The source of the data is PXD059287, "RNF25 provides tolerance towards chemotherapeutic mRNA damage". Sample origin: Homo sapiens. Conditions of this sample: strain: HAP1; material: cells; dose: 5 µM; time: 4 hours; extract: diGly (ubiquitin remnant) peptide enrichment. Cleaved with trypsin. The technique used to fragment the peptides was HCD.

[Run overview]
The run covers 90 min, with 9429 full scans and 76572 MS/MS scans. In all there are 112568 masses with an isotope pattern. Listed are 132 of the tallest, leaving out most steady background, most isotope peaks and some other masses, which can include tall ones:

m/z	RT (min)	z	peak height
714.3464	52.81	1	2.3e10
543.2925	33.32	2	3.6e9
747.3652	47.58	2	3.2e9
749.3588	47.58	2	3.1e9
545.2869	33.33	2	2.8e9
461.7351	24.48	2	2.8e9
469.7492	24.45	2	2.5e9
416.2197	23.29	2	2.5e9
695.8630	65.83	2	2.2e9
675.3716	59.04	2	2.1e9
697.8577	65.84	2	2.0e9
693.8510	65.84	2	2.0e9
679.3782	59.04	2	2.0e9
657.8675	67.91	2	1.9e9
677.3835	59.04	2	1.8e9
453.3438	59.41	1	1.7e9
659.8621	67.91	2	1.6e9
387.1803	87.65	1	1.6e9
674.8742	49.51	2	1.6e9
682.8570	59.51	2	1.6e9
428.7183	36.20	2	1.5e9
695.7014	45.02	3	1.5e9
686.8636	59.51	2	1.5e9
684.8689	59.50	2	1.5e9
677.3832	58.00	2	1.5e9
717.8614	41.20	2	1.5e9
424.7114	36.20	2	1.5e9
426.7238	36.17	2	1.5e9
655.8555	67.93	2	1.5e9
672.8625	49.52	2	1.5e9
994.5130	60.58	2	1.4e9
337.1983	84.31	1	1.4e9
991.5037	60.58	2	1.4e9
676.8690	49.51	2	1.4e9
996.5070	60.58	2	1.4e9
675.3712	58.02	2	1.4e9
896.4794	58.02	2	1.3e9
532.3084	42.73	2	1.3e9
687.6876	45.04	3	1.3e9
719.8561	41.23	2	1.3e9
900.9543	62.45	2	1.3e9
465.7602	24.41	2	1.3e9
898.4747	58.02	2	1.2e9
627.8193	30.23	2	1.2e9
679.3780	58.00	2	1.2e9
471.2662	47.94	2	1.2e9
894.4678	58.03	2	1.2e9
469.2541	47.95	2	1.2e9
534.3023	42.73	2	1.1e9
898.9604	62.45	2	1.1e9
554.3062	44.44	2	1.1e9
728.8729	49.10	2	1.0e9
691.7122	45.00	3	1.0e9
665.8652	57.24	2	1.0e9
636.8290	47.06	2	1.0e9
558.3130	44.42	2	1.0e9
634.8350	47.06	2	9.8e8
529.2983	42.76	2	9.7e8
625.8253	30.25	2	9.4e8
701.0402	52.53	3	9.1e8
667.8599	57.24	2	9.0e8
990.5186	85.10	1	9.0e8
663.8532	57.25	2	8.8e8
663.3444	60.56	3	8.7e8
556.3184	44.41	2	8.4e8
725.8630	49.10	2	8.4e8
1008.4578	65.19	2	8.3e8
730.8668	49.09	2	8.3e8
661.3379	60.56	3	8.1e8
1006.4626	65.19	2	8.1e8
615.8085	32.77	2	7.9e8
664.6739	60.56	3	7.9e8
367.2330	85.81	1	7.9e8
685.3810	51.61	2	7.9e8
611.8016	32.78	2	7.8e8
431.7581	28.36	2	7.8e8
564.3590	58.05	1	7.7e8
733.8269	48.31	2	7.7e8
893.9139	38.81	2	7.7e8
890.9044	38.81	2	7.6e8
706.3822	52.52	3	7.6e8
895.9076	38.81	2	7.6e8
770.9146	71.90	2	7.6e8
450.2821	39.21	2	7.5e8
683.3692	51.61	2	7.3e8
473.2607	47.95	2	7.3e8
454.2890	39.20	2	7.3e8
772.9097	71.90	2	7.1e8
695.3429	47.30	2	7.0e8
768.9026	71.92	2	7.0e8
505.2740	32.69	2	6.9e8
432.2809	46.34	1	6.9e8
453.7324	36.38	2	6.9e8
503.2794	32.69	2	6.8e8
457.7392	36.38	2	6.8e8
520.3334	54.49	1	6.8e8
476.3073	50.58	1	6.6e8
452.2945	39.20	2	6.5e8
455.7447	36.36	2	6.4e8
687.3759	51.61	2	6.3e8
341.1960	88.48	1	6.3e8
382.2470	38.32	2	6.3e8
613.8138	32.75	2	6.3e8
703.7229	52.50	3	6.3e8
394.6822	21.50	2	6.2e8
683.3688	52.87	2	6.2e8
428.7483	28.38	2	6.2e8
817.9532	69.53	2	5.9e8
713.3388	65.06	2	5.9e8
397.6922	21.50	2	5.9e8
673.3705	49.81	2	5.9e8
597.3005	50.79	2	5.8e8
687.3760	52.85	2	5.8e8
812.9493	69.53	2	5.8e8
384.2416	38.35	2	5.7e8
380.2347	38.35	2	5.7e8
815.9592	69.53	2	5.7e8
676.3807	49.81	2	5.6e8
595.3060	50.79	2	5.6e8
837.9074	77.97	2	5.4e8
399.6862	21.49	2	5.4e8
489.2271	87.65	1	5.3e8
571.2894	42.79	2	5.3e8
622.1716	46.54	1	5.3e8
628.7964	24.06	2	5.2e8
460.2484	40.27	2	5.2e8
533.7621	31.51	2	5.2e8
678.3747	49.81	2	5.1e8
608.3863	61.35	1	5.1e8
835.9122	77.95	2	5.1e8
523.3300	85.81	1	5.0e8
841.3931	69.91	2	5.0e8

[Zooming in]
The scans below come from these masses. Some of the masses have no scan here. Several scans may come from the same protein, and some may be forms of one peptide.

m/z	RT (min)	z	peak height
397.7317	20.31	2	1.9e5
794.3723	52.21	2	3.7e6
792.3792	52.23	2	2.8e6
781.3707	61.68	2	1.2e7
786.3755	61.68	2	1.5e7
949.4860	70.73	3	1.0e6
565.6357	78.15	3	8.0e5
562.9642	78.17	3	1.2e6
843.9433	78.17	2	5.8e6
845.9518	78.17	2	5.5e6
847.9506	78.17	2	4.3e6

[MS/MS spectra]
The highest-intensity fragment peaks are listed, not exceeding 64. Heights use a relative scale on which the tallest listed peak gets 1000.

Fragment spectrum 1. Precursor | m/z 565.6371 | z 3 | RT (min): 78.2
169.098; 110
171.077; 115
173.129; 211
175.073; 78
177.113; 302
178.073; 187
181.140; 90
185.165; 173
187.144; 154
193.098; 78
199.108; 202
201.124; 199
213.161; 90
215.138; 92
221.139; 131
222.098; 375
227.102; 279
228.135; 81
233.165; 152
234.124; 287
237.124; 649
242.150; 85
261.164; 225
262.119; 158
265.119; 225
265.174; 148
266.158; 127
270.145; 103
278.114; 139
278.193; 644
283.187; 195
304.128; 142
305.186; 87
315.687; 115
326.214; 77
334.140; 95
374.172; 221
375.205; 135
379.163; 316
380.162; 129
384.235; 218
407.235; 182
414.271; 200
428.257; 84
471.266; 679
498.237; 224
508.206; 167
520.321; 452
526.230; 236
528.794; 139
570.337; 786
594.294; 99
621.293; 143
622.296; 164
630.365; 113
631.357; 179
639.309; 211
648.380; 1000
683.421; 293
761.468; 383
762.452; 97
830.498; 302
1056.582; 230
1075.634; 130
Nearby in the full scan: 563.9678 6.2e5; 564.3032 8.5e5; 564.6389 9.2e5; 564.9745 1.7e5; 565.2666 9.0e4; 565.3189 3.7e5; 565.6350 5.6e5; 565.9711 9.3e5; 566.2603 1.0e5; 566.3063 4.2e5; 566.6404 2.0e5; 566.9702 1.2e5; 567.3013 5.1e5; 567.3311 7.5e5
Likeliest peptide: TYNFLPEFLVSTQK(+8)
Reliability: 99%
Protein: Leukocyte elastase inhibitor (SERPINB1, P30740)
Marked peaks: a2 at 237.124 | b2 at 265.119 | y2-H2O at 265.174 | y2-NH3 at 266.158 | y2 at 283.187 | internal PEF at 374.172 | internal NFL at 375.205 | b3 at 379.163 | y3 at 384.235 | y7-NH3^2 at 407.235 | y4 at 471.266 | a4 at 498.237 | b4 at 526.230 | y9^2 at 528.794 | y5 at 570.337 | b5-NH3 at 622.296 | b5 at 639.309 | y6 at 683.421 | y7 at 830.498 | y9 at 1056.582

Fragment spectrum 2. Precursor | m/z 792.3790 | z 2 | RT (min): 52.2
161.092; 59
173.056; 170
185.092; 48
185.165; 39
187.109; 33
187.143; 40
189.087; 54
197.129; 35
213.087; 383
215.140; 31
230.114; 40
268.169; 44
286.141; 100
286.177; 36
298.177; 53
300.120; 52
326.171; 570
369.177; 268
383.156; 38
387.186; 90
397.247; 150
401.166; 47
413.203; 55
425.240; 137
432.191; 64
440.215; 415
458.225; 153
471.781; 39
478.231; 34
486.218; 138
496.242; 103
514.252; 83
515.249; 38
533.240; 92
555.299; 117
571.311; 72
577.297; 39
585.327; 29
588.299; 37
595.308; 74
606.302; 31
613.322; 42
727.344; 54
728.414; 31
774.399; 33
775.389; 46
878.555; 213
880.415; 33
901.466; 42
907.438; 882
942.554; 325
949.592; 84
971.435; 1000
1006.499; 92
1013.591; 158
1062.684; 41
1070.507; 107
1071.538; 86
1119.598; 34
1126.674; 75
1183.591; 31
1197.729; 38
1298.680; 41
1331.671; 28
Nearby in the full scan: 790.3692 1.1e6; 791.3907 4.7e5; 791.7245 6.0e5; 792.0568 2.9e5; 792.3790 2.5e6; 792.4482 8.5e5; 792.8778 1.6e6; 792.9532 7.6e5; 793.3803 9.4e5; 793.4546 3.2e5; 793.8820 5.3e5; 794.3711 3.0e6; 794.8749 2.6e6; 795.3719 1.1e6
Likeliest peptide: TSPDLVPM(ox)GDWTSR(+6)
Reliability: 99%
Protein: AP-2 complex subunit alpha-2 (AP2A2, O94973)
Marked peaks: a2 at 161.092 | b2 at 189.087 | y2 at 268.169 | b3 at 286.141 | internal SPD at 300.120 | internal PDL at 326.171 | b4-H2O at 383.156 | b4 at 401.166 | internal SPDL at 413.203 | internal PDLV at 425.240 | y8^2 at 486.218 | b5-H2O at 496.242 | b5 at 514.252 | y4 at 555.299 | a6 at 585.327 | b6-H2O at 595.308 | b6 at 613.322 | y6 at 727.344 | y8-CH4SO at 907.438 | y8 at 971.435 | y9 at 1070.507 | y10 at 1183.591 | y12-CH4SO at 1331.671

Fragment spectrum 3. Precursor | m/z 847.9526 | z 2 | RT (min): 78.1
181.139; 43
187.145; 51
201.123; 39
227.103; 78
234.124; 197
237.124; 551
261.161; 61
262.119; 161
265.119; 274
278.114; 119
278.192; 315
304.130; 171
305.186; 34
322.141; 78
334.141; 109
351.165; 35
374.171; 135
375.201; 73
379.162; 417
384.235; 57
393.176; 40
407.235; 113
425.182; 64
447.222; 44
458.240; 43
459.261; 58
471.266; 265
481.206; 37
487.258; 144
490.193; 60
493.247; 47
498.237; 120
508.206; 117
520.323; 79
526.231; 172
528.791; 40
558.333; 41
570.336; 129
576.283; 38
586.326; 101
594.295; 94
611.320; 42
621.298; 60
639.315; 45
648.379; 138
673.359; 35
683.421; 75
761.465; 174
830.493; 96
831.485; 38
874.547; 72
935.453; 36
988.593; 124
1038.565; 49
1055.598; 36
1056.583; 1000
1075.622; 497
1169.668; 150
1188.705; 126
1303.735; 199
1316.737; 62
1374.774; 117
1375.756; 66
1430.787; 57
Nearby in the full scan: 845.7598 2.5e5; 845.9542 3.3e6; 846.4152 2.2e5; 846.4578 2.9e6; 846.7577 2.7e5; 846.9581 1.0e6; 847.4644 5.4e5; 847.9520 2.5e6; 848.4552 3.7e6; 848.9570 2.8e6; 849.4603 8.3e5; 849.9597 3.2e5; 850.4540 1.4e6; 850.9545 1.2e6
Same neutral mass as scan 1, in a different charge state and at about the same time. Recurring here: that scan's b5, y3, y4, y5, y6, y7, y9 and y9^2.
Likeliest peptide: TYNFLPEFLVSTQK(+8)
Reliability: 99%
Protein: Leukocyte elastase inhibitor (SERPINB1, P30740)
Marked peaks: internal PE at 227.103 | internal NF-CO at 234.124 | a2 at 237.124 | internal FL at 261.161 | internal NF at 262.119 | b2 at 265.119 | internal YN at 278.114 | a3 at 351.165 | internal PEF at 374.171 | internal NFL at 375.201 | b3 at 379.162 | y3 at 384.235 | y7-NH3^2 at 407.235 | internal YNF at 425.182 | y4 at 471.266 | internal FLPE at 487.258 | a4 at 498.237 | b4 at 526.231 | y9^2 at 528.791 | y5 at 570.336 | internal PEFLV at 586.326 | a5 at 611.320 | b5-H2O at 621.298 | b5 at 639.315 | internal PEFLVS at 673.359 | y6 at 683.421 | y7 at 830.493 | y9-H2O at 1038.565 | y9 at 1056.583 | y10 at 1169.668 | y11 at 1316.737 | y12 at 1430.787

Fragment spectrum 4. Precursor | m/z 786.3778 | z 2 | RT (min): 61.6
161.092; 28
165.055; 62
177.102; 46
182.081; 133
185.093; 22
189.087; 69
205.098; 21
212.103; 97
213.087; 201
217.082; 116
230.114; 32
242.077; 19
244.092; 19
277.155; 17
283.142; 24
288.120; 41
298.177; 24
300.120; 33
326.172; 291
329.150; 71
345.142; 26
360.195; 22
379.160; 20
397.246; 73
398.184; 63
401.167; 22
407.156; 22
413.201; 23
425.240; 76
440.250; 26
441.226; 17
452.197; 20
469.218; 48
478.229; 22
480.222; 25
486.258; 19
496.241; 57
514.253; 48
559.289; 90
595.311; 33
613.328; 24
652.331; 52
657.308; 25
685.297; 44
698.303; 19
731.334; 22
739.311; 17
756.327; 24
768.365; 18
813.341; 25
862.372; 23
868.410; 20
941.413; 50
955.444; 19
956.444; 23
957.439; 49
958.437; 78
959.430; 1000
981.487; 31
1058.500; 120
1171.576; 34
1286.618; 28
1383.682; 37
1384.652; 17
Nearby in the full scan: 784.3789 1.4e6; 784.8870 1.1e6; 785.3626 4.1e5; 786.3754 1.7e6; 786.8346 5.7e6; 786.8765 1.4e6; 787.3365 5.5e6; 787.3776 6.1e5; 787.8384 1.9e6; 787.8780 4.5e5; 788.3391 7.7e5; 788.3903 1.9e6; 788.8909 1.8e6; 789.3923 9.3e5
Against scan 2, the neutral mass is about 12.00 Da lighter. The peaks in common include that scan's b2, b4, b5 and b6. Moved by the same mass, divided by the ion's charge: that scan's y8 to 959.430, y8^2 to 480.222, y9 to 1058.500, y10 to 1171.576.
Likeliest peptide: TSPDLVPMGDWTSR(+10)
Reliability: 99%
Protein: AP-2 complex subunit alpha-2 (AP2A2, O94973)
Marked peaks: a2 at 161.092 | internal SP at 185.093 | b2 at 189.087 | internal PD at 213.087 | internal SPD at 300.120 | internal PDL at 326.172 | b4 at 401.167 | internal SPDL at 413.201 | internal PDLV at 425.240 | y8^2 at 480.222 | a5 at 486.258 | b5-H2O at 496.241 | b5 at 514.253 | y4 at 559.289 | b6-H2O at 595.311 | b6 at 613.328 | y6 at 731.334 | y7 at 862.372 | y8-H2O at 941.413 | y8 at 959.430 | y9 at 1058.500 | y10 at 1171.576 | y11 at 1286.618 | y12 at 1383.682

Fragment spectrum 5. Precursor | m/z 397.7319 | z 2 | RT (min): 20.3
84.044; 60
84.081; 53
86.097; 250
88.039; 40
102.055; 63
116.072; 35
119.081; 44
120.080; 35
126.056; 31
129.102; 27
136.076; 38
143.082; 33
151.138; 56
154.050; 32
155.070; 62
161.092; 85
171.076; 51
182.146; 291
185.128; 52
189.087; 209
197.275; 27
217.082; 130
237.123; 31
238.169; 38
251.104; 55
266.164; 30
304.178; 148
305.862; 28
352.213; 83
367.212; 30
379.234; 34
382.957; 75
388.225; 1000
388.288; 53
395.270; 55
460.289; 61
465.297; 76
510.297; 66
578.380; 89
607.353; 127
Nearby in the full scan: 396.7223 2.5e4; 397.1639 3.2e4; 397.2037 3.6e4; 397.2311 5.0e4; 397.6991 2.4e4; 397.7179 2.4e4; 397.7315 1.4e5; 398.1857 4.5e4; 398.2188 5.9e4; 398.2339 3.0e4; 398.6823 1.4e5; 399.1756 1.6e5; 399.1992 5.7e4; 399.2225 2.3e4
Likeliest peptide: SEIINSK(+4)
Reliability: 99%
Protein: Transmembrane protein 43 (TMEM43, Q9BTV4)
Marked peaks: immonium E-H2O at 84.044 | immonium L/I at 86.097 | immonium E at 102.055 | y1 at 151.138 | a2 at 189.087 | b2 at 217.082 | y2 at 238.169 | y3 at 352.213 | y4 at 465.297 | y5 at 578.380

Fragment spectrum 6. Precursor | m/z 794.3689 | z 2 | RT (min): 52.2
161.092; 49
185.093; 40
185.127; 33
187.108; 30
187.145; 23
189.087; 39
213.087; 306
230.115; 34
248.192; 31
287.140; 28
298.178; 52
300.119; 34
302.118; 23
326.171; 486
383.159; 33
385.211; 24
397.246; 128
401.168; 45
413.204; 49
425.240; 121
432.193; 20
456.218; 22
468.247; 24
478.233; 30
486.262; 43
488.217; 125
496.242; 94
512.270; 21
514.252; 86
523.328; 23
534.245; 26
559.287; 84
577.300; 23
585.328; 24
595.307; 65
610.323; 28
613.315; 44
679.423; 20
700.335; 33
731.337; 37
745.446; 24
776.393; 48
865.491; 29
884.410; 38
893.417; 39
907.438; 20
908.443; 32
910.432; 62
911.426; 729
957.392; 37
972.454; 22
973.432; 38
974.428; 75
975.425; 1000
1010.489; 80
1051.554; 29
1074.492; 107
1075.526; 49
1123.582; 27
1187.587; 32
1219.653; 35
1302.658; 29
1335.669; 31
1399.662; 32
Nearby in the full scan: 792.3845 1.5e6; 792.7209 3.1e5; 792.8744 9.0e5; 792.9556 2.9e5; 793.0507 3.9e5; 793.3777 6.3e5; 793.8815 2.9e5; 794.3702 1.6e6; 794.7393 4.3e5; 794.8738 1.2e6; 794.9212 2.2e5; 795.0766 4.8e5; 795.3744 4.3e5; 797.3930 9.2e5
Compared with scan 4, the neutral mass is about 15.98 Da heavier. The peaks in common include that scan's b2, b4, b5, b6, y4 and y6. Shifted by that mass, divided by the ion's charge: that scan's y8 to 975.425, y8^2 to 488.217, y9 to 1074.492, y12 to 1399.662.
Likeliest peptide: TSPDLVPM(ox)GDWTSR(+10)
Reliability: 99%
Protein: AP-2 complex subunit alpha-2 (AP2A2, O94973)
Marked peaks: a2 at 161.092 | y1 at 185.127 | b2 at 189.087 | internal SPD at 300.119 | internal PM(ox)G at 302.118 | internal PDL at 326.171 | b4-H2O at 383.159 | b4 at 401.168 | internal SPDL at 413.204 | internal PDLV at 425.240 | y8-CH4SO^2 at 456.218 | y8^2 at 488.217 | b5-H2O at 496.242 | b5 at 514.252 | y4 at 559.287 | a6 at 585.328 | b6-H2O at 595.307 | b6 at 613.315 | y12^2 at 700.335 | y6 at 731.337 | y8-CH4SO at 911.426 | y8 at 975.425 | y9-CH4SO at 1010.489 | y9 at 1074.492 | y10-CH4SO at 1123.582 | y10 at 1187.587 | y12-CH4SO at 1335.669 | y12 at 1399.662

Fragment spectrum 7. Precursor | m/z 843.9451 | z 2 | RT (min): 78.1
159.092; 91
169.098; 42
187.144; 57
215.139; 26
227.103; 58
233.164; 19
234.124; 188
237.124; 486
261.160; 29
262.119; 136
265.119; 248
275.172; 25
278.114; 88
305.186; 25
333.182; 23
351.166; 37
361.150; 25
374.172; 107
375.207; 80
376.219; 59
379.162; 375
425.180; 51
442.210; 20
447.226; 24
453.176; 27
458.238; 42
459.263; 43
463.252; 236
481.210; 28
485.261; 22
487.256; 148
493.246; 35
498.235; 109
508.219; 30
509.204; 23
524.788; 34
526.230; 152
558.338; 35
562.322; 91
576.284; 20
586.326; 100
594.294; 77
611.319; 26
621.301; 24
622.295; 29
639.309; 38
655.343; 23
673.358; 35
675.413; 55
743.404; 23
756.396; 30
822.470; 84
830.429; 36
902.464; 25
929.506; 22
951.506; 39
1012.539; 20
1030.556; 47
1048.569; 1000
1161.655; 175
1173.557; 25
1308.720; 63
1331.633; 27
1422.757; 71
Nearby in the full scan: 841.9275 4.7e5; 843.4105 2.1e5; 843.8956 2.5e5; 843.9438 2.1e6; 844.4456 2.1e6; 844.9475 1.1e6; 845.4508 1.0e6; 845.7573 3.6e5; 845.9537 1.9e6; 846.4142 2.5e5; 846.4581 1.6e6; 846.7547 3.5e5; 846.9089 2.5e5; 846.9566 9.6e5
Compared with scan 1, the neutral mass is about 8.01 Da lighter. The peaks in common include scan 1's b2, b3, b4 and b5. Moved by the same mass: that scan's y2 to 275.172, y3 to 376.219, y4 to 463.252, y5 to 562.322, y7 to 822.470.
Likeliest peptide: TYNFLPEFLVSTQK
Reliability: 99%
Protein: Leukocyte elastase inhibitor (SERPINB1, P30740)
Marked peaks: internal PE at 227.103 | internal FL-CO at 233.164 | internal NF-CO at 234.124 | a2 at 237.124 | internal FL at 261.160 | internal NF at 262.119 | b2 at 265.119 | y2 at 275.172 | internal YN at 278.114 | a3 at 351.166 | b3-H2O at 361.150 | internal PEF at 374.172 | y3 at 376.219 | b3 at 379.162 | internal YNF at 425.180 | y4 at 463.252 | internal FLPE at 487.256 | a4 at 498.235 | b4-H2O at 508.219 | b4-NH3 at 509.204 | y9^2 at 524.788 | b4 at 526.230 | y5 at 562.322 | internal PEFLV at 586.326 | a5 at 611.319 | b5-H2O at 621.301 | b5-NH3 at 622.295 | b5 at 639.309 | internal PEFLVS at 673.358 | y7 at 822.470 | y8 at 951.506 | y9-H2O at 1030.556 | y9 at 1048.569 | y10 at 1161.655 | y11 at 1308.720 | y12 at 1422.757

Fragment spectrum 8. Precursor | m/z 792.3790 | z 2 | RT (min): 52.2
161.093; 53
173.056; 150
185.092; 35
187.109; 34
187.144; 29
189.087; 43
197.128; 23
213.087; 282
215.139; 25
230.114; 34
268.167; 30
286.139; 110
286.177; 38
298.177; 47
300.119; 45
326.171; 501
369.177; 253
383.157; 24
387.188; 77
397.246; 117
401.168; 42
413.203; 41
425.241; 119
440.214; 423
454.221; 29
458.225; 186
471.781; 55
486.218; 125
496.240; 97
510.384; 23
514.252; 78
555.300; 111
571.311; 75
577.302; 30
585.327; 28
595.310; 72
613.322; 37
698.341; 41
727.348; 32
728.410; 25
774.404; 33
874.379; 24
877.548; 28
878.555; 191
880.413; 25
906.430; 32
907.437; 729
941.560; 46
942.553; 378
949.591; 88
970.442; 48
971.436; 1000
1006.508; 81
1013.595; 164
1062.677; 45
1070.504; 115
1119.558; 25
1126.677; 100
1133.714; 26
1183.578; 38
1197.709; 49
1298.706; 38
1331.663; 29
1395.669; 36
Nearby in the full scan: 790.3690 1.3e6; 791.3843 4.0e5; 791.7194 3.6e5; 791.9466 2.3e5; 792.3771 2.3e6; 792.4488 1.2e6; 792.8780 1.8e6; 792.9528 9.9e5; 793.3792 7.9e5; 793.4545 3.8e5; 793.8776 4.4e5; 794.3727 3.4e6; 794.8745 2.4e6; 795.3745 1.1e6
The same precursor as scan 2 and at about the same time. Recurring here: scan 2's b6, y2, y4, y6, y8, y8^2, y9 and y10.
Likeliest peptide: TSPDLVPM(ox)GDWTSR(+6)
Reliability: 99%
Protein: AP-2 complex subunit alpha-2 (AP2A2, O94973)
Marked peaks: a2 at 161.093 | b2 at 189.087 | y2 at 268.167 | b3 at 286.139 | internal SPD at 300.119 | internal PDL at 326.171 | b4-H2O at 383.157 | b4 at 401.168 | internal SPDL at 413.203 | internal PDLV at 425.241 | y8-CH4SO^2 at 454.221 | y8^2 at 486.218 | b5-H2O at 496.240 | b5 at 514.252 | y4 at 555.300 | a6 at 585.327 | b6-H2O at 595.310 | b6 at 613.322 | y12^2 at 698.341 | y6 at 727.348 | y7 at 874.379 | y8-CH4SO at 907.437 | y8 at 971.436 | y9-CH4SO at 1006.508 | y9 at 1070.504 | y10 at 1183.578 | y12-CH4SO at 1331.663 | y12 at 1395.669

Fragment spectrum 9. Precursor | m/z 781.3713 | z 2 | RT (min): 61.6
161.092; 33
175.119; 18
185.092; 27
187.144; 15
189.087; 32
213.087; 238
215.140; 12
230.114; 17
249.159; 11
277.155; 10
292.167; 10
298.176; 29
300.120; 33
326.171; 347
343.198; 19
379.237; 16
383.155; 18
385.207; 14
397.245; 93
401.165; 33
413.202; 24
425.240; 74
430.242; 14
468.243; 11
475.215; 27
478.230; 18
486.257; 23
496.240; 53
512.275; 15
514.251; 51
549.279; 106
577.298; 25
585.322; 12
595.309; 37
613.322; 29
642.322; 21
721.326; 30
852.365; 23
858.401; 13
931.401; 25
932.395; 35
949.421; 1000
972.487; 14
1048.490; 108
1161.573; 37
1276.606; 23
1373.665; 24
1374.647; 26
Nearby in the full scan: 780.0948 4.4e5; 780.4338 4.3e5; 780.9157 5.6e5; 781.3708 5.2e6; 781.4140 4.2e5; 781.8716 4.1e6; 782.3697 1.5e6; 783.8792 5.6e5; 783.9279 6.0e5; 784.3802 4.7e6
Against scan 4, this peptide measures about 10.01 Da lighter. Recurring here: scan 4's b2, b4, b5 and b6. Shifted by that mass, divided by the ion's charge: scan 4's y4 to 549.279, y6 to 721.326, y7 to 852.365, y8 to 949.421, y8^2 to 475.215.
Likeliest peptide: TSPDLVPMGDWTSR
Reliability: 99%
Protein: AP-2 complex subunit alpha-2 (AP2A2, O94973)
Marked peaks: a2 at 161.092 | y1 at 175.119 | internal SP at 185.092 | b2 at 189.087 | internal PD at 213.087 | internal SPD at 300.120 | internal PDL at 326.171 | b4-H2O at 383.155 | b4 at 401.165 | internal SPDL at 413.202 | internal PDLV at 425.240 | y8^2 at 475.215 | a5 at 486.257 | b5-H2O at 496.240 | b5 at 514.251 | y4 at 549.279 | a6 at 585.322 | b6-H2O at 595.309 | b6 at 613.322 | y6 at 721.326 | y7 at 852.365 | y8-H2O at 931.401 | y8-NH3 at 932.395 | y8 at 949.421 | y9 at 1048.490 | y10 at 1161.573 | y11 at 1276.606 | y12 at 1373.665

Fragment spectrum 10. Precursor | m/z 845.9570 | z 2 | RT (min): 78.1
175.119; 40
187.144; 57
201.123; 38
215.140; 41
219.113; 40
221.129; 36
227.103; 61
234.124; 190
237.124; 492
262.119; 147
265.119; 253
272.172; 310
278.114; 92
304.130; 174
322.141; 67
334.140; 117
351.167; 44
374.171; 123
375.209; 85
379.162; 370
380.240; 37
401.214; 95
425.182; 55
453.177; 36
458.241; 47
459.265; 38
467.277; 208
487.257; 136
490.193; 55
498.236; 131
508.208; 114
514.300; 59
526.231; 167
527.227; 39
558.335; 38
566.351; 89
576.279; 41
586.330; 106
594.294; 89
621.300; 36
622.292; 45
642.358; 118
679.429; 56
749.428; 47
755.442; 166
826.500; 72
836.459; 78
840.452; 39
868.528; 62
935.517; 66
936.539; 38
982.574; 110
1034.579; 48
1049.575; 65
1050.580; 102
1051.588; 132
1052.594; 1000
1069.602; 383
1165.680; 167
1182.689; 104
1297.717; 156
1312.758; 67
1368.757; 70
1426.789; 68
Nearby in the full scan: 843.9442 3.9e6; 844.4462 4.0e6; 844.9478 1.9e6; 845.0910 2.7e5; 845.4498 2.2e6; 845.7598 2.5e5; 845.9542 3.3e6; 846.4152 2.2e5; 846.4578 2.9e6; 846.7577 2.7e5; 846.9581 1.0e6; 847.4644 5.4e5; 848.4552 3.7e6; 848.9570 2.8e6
Against scan 7, this peptide measures about 4.02 Da heavier. The peaks in common include scan 7's b2, b3 and b4. Moved by the same mass: scan 7's y3 to 380.240, y4 to 467.277, y5 to 566.351, y7 to 826.500, y9 to 1052.594.
Likeliest peptide: TYNFLPEFLVSTQK(+4)
Reliability: 99%
Protein: Leukocyte elastase inhibitor (SERPINB1, P30740)
Marked peaks: internal PE at 227.103 | internal NF-CO at 234.124 | a2 at 237.124 | internal NF at 262.119 | b2 at 265.119 | internal YN at 278.114 | a3 at 351.167 | internal PEF at 374.171 | b3 at 379.162 | y3 at 380.240 | internal YNF at 425.182 | y4 at 467.277 | internal FLPE at 487.257 | a4 at 498.236 | b4 at 526.231 | y5 at 566.351 | b5-H2O at 621.300 | b5-NH3 at 622.292 | y6 at 679.429 | y7 at 826.500 | y9-H2O at 1034.579 | y9 at 1052.594 | y10 at 1165.680 | y11 at 1312.758 | y12 at 1426.789

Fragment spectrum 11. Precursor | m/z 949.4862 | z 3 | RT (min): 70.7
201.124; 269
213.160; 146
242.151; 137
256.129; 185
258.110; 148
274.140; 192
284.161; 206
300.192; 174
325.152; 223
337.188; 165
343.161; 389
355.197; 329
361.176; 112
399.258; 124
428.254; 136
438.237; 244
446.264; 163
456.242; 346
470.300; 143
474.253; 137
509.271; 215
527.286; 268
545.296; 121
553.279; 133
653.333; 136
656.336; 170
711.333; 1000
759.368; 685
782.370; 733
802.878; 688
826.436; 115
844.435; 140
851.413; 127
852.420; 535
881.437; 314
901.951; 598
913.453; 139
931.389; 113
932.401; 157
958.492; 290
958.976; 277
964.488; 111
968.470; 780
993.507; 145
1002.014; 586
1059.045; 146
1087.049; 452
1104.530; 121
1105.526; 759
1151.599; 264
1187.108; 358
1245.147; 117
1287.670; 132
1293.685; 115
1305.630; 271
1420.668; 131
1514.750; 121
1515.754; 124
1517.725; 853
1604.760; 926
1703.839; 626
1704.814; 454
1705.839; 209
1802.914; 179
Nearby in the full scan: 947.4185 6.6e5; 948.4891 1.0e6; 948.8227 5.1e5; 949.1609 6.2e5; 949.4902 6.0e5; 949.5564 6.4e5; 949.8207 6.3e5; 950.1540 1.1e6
Likeliest peptide: TATSLAEGLSLVVSPDSIHSVAPENEGR(+10)
Reliability: 99%
Protein: Transmembrane protein 43 (TMEM43, Q9BTV4)
Marked peaks: internal SL at 201.124 | internal LV at 213.160 | y2 at 242.151 | b3-H2O at 256.129 | internal AEG at 258.110 | b3 at 274.140 | internal VSP at 284.161 | internal SLV at 300.192 | b4-H2O at 343.161 | internal SVAP at 355.197 | b4 at 361.176 | internal SLVV at 399.258 | a5 at 446.264 | b5-H2O at 456.242 | b5 at 474.253 | b6-H2O at 527.286 | b6 at 545.296 | y12^2 at 653.333 | b7-H2O at 656.336 | y6 at 711.333 | y14^2 at 759.368 | y7 at 782.370 | y15^2 at 802.878 | b9-H2O at 826.436 | b9 at 844.435 | y16^2 at 852.420 | y8 at 881.437 | y17^2 at 901.951 | b10-H2O at 913.453 | y18^2 at 958.492 | y9 at 968.470 | y19-NH3^2 at 993.507 | y19^2 at 1002.014 | y21^2 at 1087.049 | y10 at 1105.526 | y22^2 at 1151.599 | y23^2 at 1187.108 | y12 at 1305.630 | y13 at 1420.668 | y14 at 1517.725 | y15 at 1604.760 | y16 at 1703.839 | y17 at 1802.914

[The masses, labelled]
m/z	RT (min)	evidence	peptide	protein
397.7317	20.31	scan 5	SEIINSK(+4)	TMEM43
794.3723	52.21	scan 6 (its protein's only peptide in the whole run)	TSPDLVPM(ox)GDWTSR(+10)	AP2A2 (rests on one peptide)
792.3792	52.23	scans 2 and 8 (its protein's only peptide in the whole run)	TSPDLVPM(ox)GDWTSR(+6)	AP2A2 (rests on one peptide)
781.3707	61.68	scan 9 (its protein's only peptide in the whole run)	TSPDLVPMGDWTSR	AP2A2 (rests on one peptide)
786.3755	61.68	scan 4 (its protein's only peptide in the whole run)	TSPDLVPMGDWTSR(+10)	AP2A2 (rests on one peptide)
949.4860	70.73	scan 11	TATSLAEGLSLVVSPDSIHSVAPENEGR(+10)	TMEM43
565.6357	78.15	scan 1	TYNFLPEFLVSTQK(+8)	SERPINB1
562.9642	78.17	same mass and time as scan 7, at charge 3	TYNFLPEFLVSTQK	SERPINB1
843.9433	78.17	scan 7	TYNFLPEFLVSTQK	SERPINB1
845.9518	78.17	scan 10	TYNFLPEFLVSTQK(+4)	SERPINB1
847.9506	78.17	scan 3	TYNFLPEFLVSTQK(+8)	SERPINB1

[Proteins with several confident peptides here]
- Scans 5 and 11: 2 peptides of Transmembrane protein 43 (TMEM43, Q9BTV4). These scans cover residues 60-87 and 153-159 of its 400 residues.